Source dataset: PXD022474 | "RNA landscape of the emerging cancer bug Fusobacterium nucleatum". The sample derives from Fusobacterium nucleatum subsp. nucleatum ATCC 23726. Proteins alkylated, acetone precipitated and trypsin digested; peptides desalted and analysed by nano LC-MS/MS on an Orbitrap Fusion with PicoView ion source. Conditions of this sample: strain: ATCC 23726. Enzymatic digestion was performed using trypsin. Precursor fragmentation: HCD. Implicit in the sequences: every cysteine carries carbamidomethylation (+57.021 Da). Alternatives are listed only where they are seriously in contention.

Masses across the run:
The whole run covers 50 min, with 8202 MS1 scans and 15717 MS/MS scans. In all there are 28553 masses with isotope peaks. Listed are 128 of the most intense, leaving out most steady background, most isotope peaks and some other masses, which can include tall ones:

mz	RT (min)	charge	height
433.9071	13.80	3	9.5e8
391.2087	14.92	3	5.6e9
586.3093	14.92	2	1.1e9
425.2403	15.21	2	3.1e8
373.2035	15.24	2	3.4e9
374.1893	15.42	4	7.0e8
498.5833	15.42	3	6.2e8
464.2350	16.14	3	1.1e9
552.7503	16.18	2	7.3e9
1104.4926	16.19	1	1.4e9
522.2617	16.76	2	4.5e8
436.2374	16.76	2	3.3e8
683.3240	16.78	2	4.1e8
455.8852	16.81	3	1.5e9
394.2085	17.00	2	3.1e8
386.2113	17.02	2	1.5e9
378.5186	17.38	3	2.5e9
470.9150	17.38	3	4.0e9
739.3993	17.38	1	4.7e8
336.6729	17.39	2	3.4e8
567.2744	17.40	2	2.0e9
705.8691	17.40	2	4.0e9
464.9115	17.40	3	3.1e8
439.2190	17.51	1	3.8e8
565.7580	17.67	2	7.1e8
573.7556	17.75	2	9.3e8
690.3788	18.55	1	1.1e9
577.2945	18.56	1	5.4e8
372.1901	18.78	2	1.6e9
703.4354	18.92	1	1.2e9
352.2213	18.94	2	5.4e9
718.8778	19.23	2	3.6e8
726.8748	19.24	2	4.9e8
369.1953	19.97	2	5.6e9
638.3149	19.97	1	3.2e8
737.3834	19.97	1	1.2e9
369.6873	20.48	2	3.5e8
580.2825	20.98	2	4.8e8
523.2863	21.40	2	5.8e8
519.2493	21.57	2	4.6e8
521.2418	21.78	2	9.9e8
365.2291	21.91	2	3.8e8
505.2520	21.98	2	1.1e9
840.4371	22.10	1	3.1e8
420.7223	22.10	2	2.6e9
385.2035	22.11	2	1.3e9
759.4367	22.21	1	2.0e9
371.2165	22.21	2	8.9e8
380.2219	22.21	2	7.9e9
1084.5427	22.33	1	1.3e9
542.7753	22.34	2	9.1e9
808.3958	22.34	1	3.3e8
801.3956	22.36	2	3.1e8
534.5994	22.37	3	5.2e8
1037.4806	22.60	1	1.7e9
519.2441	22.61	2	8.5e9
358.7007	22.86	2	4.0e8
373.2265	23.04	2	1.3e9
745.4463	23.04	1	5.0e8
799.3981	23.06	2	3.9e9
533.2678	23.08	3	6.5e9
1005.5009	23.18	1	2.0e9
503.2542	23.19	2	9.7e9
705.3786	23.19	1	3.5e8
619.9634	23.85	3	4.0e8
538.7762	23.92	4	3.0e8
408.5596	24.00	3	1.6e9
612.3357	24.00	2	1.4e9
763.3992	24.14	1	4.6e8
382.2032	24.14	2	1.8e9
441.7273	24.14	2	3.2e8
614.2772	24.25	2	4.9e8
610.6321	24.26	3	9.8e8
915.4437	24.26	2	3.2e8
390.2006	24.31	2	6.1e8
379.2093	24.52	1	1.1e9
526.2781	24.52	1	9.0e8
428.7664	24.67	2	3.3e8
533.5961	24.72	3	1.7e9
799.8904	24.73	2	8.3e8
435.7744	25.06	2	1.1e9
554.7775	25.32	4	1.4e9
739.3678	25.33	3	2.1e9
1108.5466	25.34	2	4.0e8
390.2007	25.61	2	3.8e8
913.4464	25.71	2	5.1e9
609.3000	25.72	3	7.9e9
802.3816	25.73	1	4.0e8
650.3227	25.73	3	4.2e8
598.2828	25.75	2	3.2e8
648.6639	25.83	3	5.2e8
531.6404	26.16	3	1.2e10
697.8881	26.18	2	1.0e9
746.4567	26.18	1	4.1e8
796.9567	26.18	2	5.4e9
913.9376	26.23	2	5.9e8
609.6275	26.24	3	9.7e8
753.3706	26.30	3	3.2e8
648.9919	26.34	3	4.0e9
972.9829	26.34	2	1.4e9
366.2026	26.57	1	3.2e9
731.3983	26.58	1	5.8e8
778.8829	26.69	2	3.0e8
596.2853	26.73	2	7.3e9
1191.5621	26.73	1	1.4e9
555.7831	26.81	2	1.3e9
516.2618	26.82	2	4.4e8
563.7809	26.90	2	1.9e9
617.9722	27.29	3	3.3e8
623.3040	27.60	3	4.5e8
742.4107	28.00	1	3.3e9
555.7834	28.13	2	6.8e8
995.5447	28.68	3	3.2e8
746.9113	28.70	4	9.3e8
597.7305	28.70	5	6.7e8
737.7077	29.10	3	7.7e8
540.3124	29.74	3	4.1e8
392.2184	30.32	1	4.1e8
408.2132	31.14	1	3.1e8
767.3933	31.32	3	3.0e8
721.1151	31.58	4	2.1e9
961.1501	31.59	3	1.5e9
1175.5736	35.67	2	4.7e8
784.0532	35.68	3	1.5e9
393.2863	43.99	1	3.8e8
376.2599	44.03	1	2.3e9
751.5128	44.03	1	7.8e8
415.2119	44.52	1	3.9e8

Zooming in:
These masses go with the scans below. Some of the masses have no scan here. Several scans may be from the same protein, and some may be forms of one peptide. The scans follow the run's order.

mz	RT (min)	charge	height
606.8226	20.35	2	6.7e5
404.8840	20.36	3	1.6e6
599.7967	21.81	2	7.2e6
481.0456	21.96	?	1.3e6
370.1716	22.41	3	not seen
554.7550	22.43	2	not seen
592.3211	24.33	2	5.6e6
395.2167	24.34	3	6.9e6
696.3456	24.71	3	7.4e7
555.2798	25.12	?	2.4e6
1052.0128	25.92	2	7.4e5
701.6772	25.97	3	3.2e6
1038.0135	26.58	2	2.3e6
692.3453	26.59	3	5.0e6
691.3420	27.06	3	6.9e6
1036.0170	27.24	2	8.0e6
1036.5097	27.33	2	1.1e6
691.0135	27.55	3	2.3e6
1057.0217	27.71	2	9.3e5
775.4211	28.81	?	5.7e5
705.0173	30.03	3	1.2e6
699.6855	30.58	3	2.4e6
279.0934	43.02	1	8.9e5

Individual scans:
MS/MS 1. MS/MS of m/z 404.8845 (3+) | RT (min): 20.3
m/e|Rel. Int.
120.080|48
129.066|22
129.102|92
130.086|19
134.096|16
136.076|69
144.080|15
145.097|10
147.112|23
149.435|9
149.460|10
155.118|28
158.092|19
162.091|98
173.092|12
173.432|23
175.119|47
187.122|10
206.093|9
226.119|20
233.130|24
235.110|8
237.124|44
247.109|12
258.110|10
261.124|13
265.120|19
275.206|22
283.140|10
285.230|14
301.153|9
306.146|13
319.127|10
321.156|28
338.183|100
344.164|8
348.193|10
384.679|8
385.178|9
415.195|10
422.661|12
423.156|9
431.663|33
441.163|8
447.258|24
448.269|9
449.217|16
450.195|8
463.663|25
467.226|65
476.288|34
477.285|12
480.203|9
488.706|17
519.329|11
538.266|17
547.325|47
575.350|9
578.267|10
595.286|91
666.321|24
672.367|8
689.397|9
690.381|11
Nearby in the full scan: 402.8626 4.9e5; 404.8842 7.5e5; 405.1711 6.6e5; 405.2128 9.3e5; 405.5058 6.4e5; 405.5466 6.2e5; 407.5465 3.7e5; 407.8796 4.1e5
Labelled peaks: y(1) +R = 175.119, y(2) +Y = 338.183, y(3) +E = 467.226, y(4) +A = 538.266, y(5) +G = 595.286, y(6) +A = 666.321, b(4) = 476.288, b(5) +A = 547.325, y(1)-NH3 = 158.092, y(2)-NH3 = 321.156, y(3)-H2O = 449.217, y(3)-NH3 = 450.195, y(4)-NH3²⁺ = 261.124, a(5) = 519.329, GAE internal = 258.110, YAA internal = 306.146, LYA internal = 348.193, Imm-Y = 136.076
Peptide matches:
* KLYAAAGAEYR (firm)

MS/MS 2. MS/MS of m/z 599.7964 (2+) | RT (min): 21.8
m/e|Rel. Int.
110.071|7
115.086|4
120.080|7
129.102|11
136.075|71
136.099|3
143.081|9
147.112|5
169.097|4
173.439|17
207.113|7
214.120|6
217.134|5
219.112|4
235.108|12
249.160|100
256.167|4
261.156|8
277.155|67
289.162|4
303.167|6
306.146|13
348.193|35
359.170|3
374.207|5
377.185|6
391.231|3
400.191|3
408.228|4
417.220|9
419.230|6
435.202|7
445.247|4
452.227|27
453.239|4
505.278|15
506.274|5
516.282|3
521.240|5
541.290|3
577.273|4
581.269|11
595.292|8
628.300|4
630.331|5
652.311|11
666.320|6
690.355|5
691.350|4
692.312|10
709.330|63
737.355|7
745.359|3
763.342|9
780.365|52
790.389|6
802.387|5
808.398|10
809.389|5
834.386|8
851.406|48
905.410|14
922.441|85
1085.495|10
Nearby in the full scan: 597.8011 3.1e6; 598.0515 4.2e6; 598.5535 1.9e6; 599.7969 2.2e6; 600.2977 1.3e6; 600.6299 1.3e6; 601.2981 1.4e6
Labelled peaks: y(2) +RN = 289.162, y(3) +Y = 452.227, y(4) +E = 581.269, y(5) +A = 652.311, y(6) +G = 709.330, y(7) +A = 780.365, y(8) +A = 851.406, y(9) +A = 922.441, y(10) +Y = 1085.495, b(2) +LY = 277.155, b(3) +A = 348.193, b(4) +A = 419.230, y(3)-NH3 = 435.202, y(7)-NH3 = 763.342, y(8)-NH3 = 834.386, y(9)-NH3 = 905.410, a(2) = 249.160, AA-CO internal = 115.086, AA internal = 143.081, YA-CO internal = 207.113, AAA internal = 214.120, YA internal = 235.108, YAA internal = 306.146, YAAA internal = 377.185, Imm-Y = 136.075
Peptide matches:
* LYAAAGAEYRN (firm)

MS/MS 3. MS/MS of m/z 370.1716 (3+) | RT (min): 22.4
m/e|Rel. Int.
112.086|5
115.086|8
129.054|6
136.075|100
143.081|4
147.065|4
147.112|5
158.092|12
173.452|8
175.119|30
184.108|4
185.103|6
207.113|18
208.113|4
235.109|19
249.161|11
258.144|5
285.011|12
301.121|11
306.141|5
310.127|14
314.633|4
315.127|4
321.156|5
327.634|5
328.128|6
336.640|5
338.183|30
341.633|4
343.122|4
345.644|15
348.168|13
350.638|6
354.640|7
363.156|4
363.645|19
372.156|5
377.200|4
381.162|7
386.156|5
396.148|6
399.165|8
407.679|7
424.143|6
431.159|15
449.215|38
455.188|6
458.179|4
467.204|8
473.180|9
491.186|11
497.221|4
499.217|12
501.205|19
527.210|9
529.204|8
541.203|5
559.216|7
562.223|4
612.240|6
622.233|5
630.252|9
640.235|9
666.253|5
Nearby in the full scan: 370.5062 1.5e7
Labelled peaks: y(1) +R = 175.119, y(2) +Y = 338.183, y(3) +E(+23.96) = 491.186, y(4) +A = 562.223, y(5)²⁺ +G = 310.127, y(6)²⁺ +A = 345.644, y(7)²⁺ +A = 381.162, y(1)-NH3 = 158.092, y(2)-NH3 = 321.156, y(3)-H2O = 473.180, y(5)-H2O²⁺ = 301.121, y(6)-H2O²⁺ = 336.640, y(7)-H2O²⁺ = 372.156, y(8)-H2O²⁺ = 407.679, a(2) = 249.161, AA-CO internal = 115.086, AA internal = 143.081, YA-CO internal = 207.113, YA internal = 235.109, Imm-R-NH3 = 112.086, Imm-Y = 136.075
Peptide matches:
* LYAAAGAEYR and an aluminium ion in place of three protons (+23.958 Da), position not fixed by the fragments (good)

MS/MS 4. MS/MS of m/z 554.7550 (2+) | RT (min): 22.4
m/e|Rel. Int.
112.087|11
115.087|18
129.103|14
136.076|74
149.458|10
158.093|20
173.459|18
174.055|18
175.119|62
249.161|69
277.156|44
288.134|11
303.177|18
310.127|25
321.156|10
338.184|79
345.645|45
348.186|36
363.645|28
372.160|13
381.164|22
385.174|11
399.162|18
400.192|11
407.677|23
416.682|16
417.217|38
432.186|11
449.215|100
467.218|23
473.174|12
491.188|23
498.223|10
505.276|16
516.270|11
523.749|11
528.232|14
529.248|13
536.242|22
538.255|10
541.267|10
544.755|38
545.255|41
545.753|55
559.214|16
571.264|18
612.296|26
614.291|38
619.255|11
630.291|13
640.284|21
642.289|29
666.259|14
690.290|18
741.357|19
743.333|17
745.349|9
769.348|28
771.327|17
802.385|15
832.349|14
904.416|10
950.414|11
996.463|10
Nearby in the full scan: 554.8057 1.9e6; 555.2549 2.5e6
Same neutral mass and time as scan 3, whose y(2), y(3), y(5)²⁺, y(6)²⁺ and y(7)²⁺ are here too. So it is probably the same peptide, although on its own this scan gives no match.
Labelled peaks: no assignments
Peptide matches: no reliable match

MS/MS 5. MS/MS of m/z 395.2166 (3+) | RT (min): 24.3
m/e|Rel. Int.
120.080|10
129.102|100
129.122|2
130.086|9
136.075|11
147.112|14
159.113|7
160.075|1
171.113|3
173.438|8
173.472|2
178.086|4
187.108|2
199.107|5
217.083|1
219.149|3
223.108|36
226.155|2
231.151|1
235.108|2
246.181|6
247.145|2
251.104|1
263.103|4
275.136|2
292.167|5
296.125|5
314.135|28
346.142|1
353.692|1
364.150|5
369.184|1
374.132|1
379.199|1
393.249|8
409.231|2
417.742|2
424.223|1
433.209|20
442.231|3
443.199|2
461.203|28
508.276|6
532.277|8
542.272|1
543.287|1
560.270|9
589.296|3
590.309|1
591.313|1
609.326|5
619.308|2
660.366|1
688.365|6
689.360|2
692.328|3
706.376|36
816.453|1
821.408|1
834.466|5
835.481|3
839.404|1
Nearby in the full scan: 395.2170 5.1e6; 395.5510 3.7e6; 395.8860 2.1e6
Labelled peaks: y(1) +K = 147.112, y(2) +V = 246.181, y(3) +F = 393.249, y(4) +D = 508.276, y(5) +T = 609.326, y(6) +P = 706.376, y(6)²⁺ = 353.692, y(7) +K = 834.466, y(7)²⁺ = 417.742, b(2) +VS = 187.108, y(1)-H2O = 129.102, y(1)-NH3 = 130.086, y(5)-H2O = 591.313, y(6)-H2O = 688.365, y(7)-H2O = 816.453, a(2) = 159.113, PTD-H2O internal = 296.125, PTD internal = 314.135, TDF-H2O internal = 346.142, TDF internal = 364.150, SYK internal = 379.199, KPTD internal = 442.231, PTDF internal = 461.203, PTDFV internal = 560.270, Imm-F = 120.080, Imm-Y = 136.075
Peptide matches:
* VSYKPTDFVK (firm)

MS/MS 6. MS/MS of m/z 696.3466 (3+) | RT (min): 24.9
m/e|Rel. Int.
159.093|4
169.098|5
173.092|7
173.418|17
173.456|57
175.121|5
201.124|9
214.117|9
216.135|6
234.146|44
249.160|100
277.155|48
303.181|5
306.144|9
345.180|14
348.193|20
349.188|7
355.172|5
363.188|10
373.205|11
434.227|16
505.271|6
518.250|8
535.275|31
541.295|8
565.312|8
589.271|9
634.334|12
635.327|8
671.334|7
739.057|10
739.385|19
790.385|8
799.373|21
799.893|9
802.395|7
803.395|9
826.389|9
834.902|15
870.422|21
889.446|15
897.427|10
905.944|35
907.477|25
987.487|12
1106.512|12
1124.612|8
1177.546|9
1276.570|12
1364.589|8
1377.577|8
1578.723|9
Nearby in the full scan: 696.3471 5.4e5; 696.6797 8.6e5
Labelled peaks: y(2) +SK = 234.146, y(3) +E = 363.188, y(4) +A = 434.227, y(5) +T = 535.275, y(6) +V = 634.334, y(15)²⁺ = 834.902, y(16)²⁺ +A = 870.422, y(17)²⁺ +A = 905.944, b(2) +LY = 277.155, b(3) +A = 348.193, y(2)-H2O = 216.135, y(3)-H2O = 345.180, y(3)-H2O²⁺ = 173.092, y(5)-NH3 = 518.250, y(8)-H2O = 889.446, y(14)-H2O²⁺ = 790.385, y(15)-NH3²⁺ = 826.389, y(17)-NH3²⁺ = 897.427, a(2) = 249.160, VT internal = 201.124, AAA internal = 214.117, YAA internal = 306.144, Imm-W = 159.093
Peptide matches:
* LYAAAGAEYRNW(+15.99)AVTAESK (fair)

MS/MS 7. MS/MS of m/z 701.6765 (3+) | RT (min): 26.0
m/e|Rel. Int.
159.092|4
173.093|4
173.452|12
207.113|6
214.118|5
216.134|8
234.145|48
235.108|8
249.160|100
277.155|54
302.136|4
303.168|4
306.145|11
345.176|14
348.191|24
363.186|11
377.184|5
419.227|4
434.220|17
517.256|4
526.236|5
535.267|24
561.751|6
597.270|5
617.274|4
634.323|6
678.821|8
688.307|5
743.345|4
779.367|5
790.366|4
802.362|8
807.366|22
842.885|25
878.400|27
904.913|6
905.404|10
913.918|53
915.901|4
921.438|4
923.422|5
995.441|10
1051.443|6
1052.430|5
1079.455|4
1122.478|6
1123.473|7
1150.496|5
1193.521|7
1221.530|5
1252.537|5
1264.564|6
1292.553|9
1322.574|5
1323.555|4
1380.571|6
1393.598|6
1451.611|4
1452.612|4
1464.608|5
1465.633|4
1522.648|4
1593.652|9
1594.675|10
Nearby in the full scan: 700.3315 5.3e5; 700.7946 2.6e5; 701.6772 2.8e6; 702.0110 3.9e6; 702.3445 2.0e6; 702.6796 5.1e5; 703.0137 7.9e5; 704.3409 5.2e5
Against scan 2, the neutral mass is about 904.43 Da heavier. The peaks in common include that scan's b(2), b(3) and b(4).
Labelled peaks: y(2) +SK = 234.145, y(3) +E = 363.186, y(4) +A = 434.220, y(5) +T = 535.267, y(6) +V = 634.323, y(8) +W(+31.99)A = 923.422, y(11)²⁺ +YRN = 678.821, y(12)²⁺ +E = 743.345, y(14)²⁺ +GA = 807.366, y(15)²⁺ +A = 842.885, y(16)²⁺ +A = 878.400, y(17)²⁺ +A = 913.918, y(18)²⁺ +Y = 995.441, b(2) +LY = 277.155, b(3) +A = 348.191, b(4) +A = 419.227, y(2)-H2O = 216.134, y(3)-H2O = 345.176, y(3)-H2O²⁺ = 173.093, y(5)-H2O = 517.256, y(17)-H2O²⁺ = 904.913, y(17)-NH3²⁺ = 905.404, a(2) = 249.160, AAA internal = 214.118, YA internal = 235.108, Imm-W = 159.092
Peptide matches:
* LYAAAGAEYRNW(+31.99)AVTAESK (fair)

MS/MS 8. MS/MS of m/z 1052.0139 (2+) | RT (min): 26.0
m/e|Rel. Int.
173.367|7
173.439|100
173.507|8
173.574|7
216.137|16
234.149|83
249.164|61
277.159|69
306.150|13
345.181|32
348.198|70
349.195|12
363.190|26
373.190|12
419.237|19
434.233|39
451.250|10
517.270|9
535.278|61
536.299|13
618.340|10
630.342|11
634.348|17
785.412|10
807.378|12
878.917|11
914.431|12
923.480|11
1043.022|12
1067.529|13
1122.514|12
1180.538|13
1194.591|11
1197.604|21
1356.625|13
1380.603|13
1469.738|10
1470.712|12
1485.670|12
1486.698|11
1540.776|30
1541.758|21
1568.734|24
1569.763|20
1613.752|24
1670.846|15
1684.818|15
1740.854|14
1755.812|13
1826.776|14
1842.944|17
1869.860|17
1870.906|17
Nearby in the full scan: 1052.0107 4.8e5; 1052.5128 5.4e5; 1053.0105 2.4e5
Relative to scan 2, this peptide measures about 904.43 Da heavier. Shared peaks include scan 2's b(2), b(3) and b(4). Moved by the same mass: that scan's y(6) to 1613.752 (y(14) here), y(7) to 1684.818 (y(15) here), y(8) to 1755.812 (y(16) here).
Labelled peaks: y(2) +SK = 234.149, y(3) +E = 363.190, y(4) +A = 434.233, y(5) +T = 535.278, y(6) +V = 634.348, y(12) = 1485.670, y(14) +GA = 1613.752, y(14)²⁺ = 807.378, y(15) +A = 1684.818, y(16) +A = 1755.812, b(2) +LY = 277.159, b(3) +A = 348.198, b(4) +A = 419.237, b(7) +AGA = 618.340, b(14) = 1568.734, b(16) +TA = 1740.854, b(17) +E = 1869.860, y(2)-H2O = 216.137, y(3)-H2O = 345.181, y(5)-H2O = 517.270, a(2) = 249.164, a(14) = 1540.776, p-H2O²⁺ = 1043.022, YAA internal = 306.150
Peptide matches:
* LYAAAGAEYRNW(+31.99)AVTAESK (fair)

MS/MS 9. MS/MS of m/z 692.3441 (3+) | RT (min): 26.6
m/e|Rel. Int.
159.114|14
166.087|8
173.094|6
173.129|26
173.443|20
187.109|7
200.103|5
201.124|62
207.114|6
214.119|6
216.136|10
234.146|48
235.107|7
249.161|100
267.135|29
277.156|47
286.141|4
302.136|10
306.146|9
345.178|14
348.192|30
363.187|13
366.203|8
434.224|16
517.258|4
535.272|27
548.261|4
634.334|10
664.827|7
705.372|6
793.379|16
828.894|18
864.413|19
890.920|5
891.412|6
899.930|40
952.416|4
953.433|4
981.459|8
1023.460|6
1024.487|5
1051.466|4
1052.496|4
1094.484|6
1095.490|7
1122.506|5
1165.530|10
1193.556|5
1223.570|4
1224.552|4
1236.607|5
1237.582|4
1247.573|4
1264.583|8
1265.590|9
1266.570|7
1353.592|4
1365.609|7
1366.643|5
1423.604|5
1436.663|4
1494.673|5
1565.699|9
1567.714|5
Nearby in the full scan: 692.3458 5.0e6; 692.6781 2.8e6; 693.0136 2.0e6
Against scan 3, the neutral mass is about 966.52 Da heavier. Shifted by that mass, divided by the ion's charge: scan 3's y(5)²⁺ to 793.379 (y(14)²⁺ here), y(6)²⁺ to 828.894 (y(15)²⁺ here), y(7)²⁺ to 864.413 (y(16)²⁺ here).
Labelled peaks: y(2) +SK = 234.146, y(3) +E = 363.187, y(4) +A = 434.224, y(5) +T = 535.272, y(6) +V = 634.334, y(7) +A = 705.372, y(11)²⁺ = 664.827, y(14)²⁺ +GAE = 793.379, y(15)²⁺ +A = 828.894, y(16)²⁺ +A = 864.413, y(17)²⁺ +A = 899.930, y(18)²⁺ +Y = 981.459, b(2) +LY = 277.156, b(3) +A = 348.192, y(2)-H2O = 216.136, y(3)-H2O = 345.178, y(3)-H2O²⁺ = 173.094, y(5)-H2O = 517.258, y(14)-H2O = 1567.714, y(17)-H2O²⁺ = 890.920, y(17)-NH3²⁺ = 891.412, b(12)-NH3 = 1353.592, a(2) = 249.161, AAG internal = 200.103, AAA internal = 214.119, YA internal = 235.107
Peptide matches:
* LYAAAGAEYRNW(+3.99)AVTAESK (good)

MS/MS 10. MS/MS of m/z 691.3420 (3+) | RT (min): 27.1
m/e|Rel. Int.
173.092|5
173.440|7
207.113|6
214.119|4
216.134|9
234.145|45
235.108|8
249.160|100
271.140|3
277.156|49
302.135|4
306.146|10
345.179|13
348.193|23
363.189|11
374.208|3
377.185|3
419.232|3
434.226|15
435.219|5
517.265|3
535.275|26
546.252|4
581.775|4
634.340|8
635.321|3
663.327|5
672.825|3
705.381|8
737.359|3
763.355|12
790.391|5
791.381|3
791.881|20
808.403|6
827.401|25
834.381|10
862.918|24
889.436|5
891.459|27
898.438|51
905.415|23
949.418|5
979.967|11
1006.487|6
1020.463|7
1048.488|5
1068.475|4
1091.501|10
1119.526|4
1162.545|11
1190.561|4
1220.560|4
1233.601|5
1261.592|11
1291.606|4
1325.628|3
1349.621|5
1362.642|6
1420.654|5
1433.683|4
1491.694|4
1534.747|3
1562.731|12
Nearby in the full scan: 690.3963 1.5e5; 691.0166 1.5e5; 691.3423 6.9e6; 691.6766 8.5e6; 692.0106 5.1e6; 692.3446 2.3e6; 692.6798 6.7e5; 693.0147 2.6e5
Relative to scan 9, the neutral mass is about 3.01 Da lighter. Shared peaks include that scan's b(2), b(3), y(2), y(3), y(4), y(5), y(6) and y(7). Moved by the same mass, divided by the ion's charge: that scan's y(11)²⁺ to 663.327, y(14)²⁺ to 791.881, y(15)²⁺ to 827.401, y(16)²⁺ to 862.918, y(17)²⁺ to 898.438.
Labelled peaks: y(2) +SK = 234.145, y(3) +E = 363.189, y(4) +A = 434.226, y(5) +T = 535.275, y(6) +V = 634.340, y(7) +A = 705.381, y(8) +W = 891.459, y(9) +N(+0.98) = 1006.487, y(11)²⁺ +YR = 663.327, y(14)²⁺ +GAE = 791.881, y(15)²⁺ +A = 827.401, y(16)²⁺ +A = 862.918, y(17)²⁺ +A = 898.438, y(18)²⁺ +Y = 979.967, b(2) +LY = 277.156, b(3) +A = 348.193, b(4) +A = 419.232, y(2)-H2O = 216.134, y(3)-H2O = 345.179, y(3)-H2O²⁺ = 173.092, y(5)-H2O = 517.265, y(17)-H2O²⁺ = 889.436, b(12)-H2O = 1349.621, a(2) = 249.160, YA-CO internal = 207.113, AAA internal = 214.119, YA internal = 235.108, AAAG internal = 271.140, TAE internal = 302.135, YAA internal = 306.146, YAAA internal = 377.185
Peptide matches:
* LYAAAGAEYRN(+0.98)WAVTAESK (firm)

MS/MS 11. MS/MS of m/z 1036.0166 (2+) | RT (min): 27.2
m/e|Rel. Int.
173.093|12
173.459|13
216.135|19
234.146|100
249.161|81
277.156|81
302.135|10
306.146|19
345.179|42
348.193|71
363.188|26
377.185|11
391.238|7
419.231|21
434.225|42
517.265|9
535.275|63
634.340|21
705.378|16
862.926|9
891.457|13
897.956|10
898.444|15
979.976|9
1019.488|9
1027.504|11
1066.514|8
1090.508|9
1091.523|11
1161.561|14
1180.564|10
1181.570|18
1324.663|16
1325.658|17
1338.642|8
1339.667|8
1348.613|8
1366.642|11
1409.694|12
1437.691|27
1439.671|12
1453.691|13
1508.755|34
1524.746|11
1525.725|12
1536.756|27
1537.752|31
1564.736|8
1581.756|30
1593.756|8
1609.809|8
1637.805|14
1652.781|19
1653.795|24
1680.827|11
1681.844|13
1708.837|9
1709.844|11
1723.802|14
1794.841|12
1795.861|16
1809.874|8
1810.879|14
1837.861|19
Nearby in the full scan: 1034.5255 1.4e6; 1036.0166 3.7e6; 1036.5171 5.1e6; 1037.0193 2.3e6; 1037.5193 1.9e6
Compared with scan 10, this peptide measures about 0.99 Da lighter. Recurring here: that scan's b(4), y(2), y(3), y(4), y(5), y(6), y(7) and y(8). Shifted by that mass, divided by the ion's charge: that scan's y(17)²⁺ to 897.956.
Labelled peaks: y(2) +SK = 234.146, y(3) +E = 363.188, y(4) +A = 434.225, y(5) +T = 535.275, y(6) +V = 634.340, y(7) +A = 705.378, y(8) +W = 891.457, y(11) +YRN = 1324.663, y(12) +E = 1453.691, y(13) +A = 1524.746, y(14) +G = 1581.756, y(15) +A = 1652.781, y(17)²⁺ +AA = 897.956, b(2) +LY = 277.156, b(3) +A = 348.193, b(4) +A = 419.231, b(10) = 1066.514, b(11) +N = 1180.564, b(12) +W = 1366.642, b(13) +A = 1437.691, b(14) +V = 1536.756, b(15) +T = 1637.805, b(16) +A = 1708.837, b(17) +E = 1837.861, y(2)-H2O = 216.135, y(3)-H2O = 345.179, y(5)-H2O = 517.265, y(14)-NH3 = 1564.736, a(2) = 249.161, a(13) = 1409.694, a(14) = 1508.755, a(15) = 1609.809, p-NH3²⁺ = 1027.504, TA internal = 173.093, TAE internal = 302.135, YAA internal = 306.146, YAAA internal = 377.185, y(11) iso1 = 1325.658, b(14) iso1 = 1537.752, y(15) iso1 = 1653.795, b(16) iso1 = 1709.844
Peptide matches:
* LYAAAGAEYRNWAVTAESK (firm)

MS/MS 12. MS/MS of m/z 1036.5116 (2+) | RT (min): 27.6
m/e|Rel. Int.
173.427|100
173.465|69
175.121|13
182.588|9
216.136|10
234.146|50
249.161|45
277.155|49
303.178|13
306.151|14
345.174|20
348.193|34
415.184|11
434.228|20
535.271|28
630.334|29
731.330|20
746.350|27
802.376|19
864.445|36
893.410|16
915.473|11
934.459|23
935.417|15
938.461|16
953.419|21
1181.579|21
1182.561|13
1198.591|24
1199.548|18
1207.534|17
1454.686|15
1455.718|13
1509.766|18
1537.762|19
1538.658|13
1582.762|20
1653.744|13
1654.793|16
The same neutral mass as scan 10, at another charge. Recurring here: scan 10's b(2), b(3), y(2), y(4) and y(5).
Labelled peaks: y(2) +SK = 234.146, y(4) +AE = 434.228, y(5) +T = 535.271, y(12) = 1454.686, y(14) +GA = 1582.762, b(2) +LY = 277.155, b(3) +A = 348.193, b(11) = 1181.579, b(14) +WAV = 1537.762, y(2)-H2O = 216.136, y(3)-H2O = 345.174, a(2) = 249.161, a(14) = 1509.766
Peptide matches:
* LYAAAGAEYRN(+0.98)WAVTAESK (good)

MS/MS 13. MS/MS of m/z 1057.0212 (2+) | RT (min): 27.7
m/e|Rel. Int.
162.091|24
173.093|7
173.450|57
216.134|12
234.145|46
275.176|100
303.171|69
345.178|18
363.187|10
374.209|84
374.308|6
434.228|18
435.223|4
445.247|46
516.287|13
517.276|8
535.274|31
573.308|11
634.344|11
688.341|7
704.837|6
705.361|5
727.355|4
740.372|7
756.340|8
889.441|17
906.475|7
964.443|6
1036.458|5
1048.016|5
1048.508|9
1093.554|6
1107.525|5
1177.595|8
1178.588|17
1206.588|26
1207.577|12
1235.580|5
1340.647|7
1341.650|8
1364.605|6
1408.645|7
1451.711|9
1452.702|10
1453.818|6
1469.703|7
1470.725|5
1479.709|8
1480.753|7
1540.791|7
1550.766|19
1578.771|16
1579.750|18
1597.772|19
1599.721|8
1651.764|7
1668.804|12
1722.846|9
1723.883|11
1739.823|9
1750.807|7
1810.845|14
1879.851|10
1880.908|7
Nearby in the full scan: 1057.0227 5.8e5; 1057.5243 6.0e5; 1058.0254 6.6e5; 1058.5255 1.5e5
Labelled peaks: y(2) +SK = 234.145, y(3) +E = 363.187, y(4) +A = 434.228, y(5) +T = 535.274, y(6) +V = 634.344, y(12)²⁺ = 727.355, b(12) = 1408.645, b(12)²⁺ = 704.837, b(13) +A = 1479.709, b(14) +V = 1578.771, y(2)-H2O = 216.134, y(3)-H2O = 345.178, y(7)-NH3 = 688.341, y(17)-NH3²⁺ = 889.441, a(13) = 1451.711, p-H2O²⁺ = 1048.016, p-NH3²⁺ = 1048.508
Peptide matches:
* (+42.01)-LYAAAGAEYRNWAVTAESK (speculative)

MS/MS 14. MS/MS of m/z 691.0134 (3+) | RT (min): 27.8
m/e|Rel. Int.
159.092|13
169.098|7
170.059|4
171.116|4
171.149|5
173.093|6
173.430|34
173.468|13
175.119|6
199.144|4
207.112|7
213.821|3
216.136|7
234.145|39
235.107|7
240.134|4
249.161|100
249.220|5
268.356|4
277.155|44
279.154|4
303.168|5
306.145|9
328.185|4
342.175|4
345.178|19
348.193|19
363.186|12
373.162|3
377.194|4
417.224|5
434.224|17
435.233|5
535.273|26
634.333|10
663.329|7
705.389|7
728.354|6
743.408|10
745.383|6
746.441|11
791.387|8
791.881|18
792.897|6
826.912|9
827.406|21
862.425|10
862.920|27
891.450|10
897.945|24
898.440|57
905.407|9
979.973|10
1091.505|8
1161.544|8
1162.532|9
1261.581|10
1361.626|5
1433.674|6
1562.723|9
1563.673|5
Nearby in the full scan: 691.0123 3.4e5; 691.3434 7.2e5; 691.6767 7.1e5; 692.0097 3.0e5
Same neutral mass as scan 11, at another charge. Shared peaks include that scan's y(2), y(3), y(4), y(5), y(6), y(7), y(8) and y(17)²⁺.
Labelled peaks: y(2) +SK = 234.145, y(3) +E = 363.186, y(4) +A = 434.224, y(5) +T = 535.273, y(6) +V = 634.333, y(7) +A = 705.389, y(8) +W = 891.450, y(14)²⁺ = 791.387, y(15)²⁺ +A = 826.912, y(16)²⁺ +A = 862.425, y(17)²⁺ +A = 897.945, b(2) +LY = 277.155, b(3) +A = 348.193, y(2)-H2O = 216.136, y(3)-H2O = 345.178, y(3)-H2O²⁺ = 173.093, a(2) = 249.161, YA-CO internal = 207.112, YA internal = 235.107, YAA internal = 306.145, Imm-W = 159.092
Peptide matches:
* LYAAAGAEYRNWAVTAESK (firm)

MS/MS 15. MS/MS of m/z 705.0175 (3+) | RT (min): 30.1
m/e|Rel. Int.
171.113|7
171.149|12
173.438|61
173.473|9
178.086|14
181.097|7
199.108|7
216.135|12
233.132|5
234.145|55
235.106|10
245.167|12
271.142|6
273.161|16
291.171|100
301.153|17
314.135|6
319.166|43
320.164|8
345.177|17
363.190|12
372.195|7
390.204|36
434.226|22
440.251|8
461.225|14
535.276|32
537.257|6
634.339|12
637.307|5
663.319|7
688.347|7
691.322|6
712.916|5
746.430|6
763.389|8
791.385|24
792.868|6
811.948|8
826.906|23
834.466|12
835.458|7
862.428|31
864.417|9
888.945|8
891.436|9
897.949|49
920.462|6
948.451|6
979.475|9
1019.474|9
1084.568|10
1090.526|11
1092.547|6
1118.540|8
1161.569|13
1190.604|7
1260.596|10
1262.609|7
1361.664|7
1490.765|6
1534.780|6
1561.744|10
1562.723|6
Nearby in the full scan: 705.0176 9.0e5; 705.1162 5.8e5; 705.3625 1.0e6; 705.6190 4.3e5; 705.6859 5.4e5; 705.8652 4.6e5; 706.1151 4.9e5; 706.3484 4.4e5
Compared with scan 11, this peptide measures about 42.01 Da heavier. Recurring here: that scan's y(2), y(3), y(4), y(5), y(6) and y(17)²⁺. Moved by the same mass: scan 11's b(2) to 319.166, b(3) to 390.204.
Labelled peaks: y(2) +SK = 234.145, y(3) +E = 363.190, y(4) +A = 434.226, y(5) +T = 535.276, y(6) +V = 634.339, y(14)²⁺ = 791.385, y(15)²⁺ +A = 826.906, y(16)²⁺ +A = 862.428, y(17)²⁺ +A = 897.949, y(18)²⁺ +Y = 979.475, b(2) +(+42.01)-LY = 319.166, b(3) +A = 390.204, y(2)-H2O = 216.135, y(3)-H2O = 345.177, y(7)-NH3 = 688.347, y(17)-H2O²⁺ = 888.945, b(2)-H2O = 301.153, b(3)-H2O = 372.195, b(10)-H2O = 1090.526, b(14)-NH3 = 1561.744, a(2) = 291.171, AV internal = 171.113, YA internal = 235.106, AAAG internal = 271.142
Peptide matches:
* (+42.01)-LYAAAGAEYRNWAVTAESK (good)

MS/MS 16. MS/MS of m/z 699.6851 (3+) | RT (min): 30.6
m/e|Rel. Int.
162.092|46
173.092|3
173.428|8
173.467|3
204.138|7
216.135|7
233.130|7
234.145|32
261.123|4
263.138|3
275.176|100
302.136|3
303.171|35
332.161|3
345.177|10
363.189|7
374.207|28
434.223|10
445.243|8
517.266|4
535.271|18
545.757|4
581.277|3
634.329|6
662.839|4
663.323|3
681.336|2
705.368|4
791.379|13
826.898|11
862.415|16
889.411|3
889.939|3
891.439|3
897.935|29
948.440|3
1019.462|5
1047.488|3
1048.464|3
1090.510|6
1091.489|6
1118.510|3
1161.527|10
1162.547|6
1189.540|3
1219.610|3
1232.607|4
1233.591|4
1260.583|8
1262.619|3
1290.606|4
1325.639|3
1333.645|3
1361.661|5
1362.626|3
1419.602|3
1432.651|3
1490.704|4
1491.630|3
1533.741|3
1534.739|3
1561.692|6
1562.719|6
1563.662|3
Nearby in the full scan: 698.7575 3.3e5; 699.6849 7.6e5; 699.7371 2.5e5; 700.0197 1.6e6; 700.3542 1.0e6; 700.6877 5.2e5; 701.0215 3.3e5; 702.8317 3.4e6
Compared with scan 11, the neutral mass is about 26.01 Da heavier. Shared peaks include scan 11's y(2), y(3), y(4), y(5), y(6) and y(7). Moved by the same mass: scan 11's b(2) to 303.171, b(3) to 374.207, b(4) to 445.243.
Labelled peaks: y(2) +SK = 234.145, y(3) +E = 363.189, y(4) +A = 434.223, y(5) +T = 535.271, y(6) +V = 634.329, y(7) +A = 705.368, y(11)²⁺ = 662.839, y(14)²⁺ +GAE = 791.379, y(15)²⁺ +A = 826.898, y(16)²⁺ +A = 862.415, y(17)²⁺ +A = 897.935, b(2) +(+26.02)-LY = 303.171, b(3) +A = 374.207, b(4) +A = 445.243, y(2)-H2O = 216.135, y(3)-H2O = 345.177, y(3)-H2O²⁺ = 173.092, y(5)-H2O = 517.266, a(2) = 275.176, TAE internal = 302.136
Peptide matches:
* (+26.02)-LYAAAGAEYRNWAVTAESK (good)

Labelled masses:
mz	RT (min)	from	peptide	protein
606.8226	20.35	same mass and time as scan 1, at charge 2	KLYAAAGAEYR	Major outer membrane protein (D5RCR8)
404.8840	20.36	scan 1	KLYAAAGAEYR	Major outer membrane protein (D5RCR8)
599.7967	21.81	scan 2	LYAAAGAEYRN	Major outer membrane protein (D5RCR8)
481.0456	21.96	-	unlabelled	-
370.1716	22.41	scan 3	LYAAAGAEYR with an aluminium ion in place of three protons (+23.958 Da) (unlocalised)	Major outer membrane protein (D5RCR8)
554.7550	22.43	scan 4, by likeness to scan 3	LYAAAGAEYR + an aluminium ion in place of three protons (+23.958 Da) (site open)	Major outer membrane protein (D5RCR8)
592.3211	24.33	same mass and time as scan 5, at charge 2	VSYKPTDFVK	Major outer membrane protein (D5RCR8)
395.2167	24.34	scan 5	VSYKPTDFVK	Major outer membrane protein (D5RCR8)
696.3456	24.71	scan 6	LYAAAGAEYRNW(+15.99)AVTAESK (uncertain)	Major outer membrane protein (D5RCR8), if the peptide is right
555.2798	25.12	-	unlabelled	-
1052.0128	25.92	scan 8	LYAAAGAEYRNW(+31.99)AVTAESK (uncertain)	Major outer membrane protein (D5RCR8), if the peptide is right
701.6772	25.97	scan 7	LYAAAGAEYRNW(+31.99)AVTAESK (uncertain)	Major outer membrane protein (D5RCR8), if the peptide is right
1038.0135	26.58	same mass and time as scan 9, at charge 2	LYAAAGAEYRNW(+3.99)AVTAESK	Major outer membrane protein (D5RCR8)
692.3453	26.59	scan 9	LYAAAGAEYRNW(+3.99)AVTAESK	Major outer membrane protein (D5RCR8)
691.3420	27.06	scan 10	LYAAAGAEYRN(+0.98)WAVTAESK	Major outer membrane protein (D5RCR8)
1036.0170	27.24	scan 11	LYAAAGAEYRNWAVTAESK	Major outer membrane protein (D5RCR8)
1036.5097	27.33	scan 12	LYAAAGAEYRN(+0.98)WAVTAESK	Major outer membrane protein (D5RCR8)
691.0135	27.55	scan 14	LYAAAGAEYRNWAVTAESK	Major outer membrane protein (D5RCR8)
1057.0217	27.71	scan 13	(+42.01)-LYAAAGAEYRNWAVTAESK (only a guess)	Major outer membrane protein (D5RCR8), if the peptide is right
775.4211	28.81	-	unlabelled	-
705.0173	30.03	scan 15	(+42.01)-LYAAAGAEYRNWAVTAESK	Major outer membrane protein (D5RCR8)
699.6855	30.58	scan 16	(+26.02)-LYAAAGAEYRNWAVTAESK	Major outer membrane protein (D5RCR8)
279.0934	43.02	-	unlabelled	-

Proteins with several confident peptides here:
- Scans 1, 2, 3, 5, 9, 10, 11, 12, 14, 15 and 16: 5 peptides of Major outer membrane protein (HMPREF0397_1003, D5RCR8). These scans cover residues 322-350 of its 368 residues. Scans 6, 7, 8 and 13 may belong here too.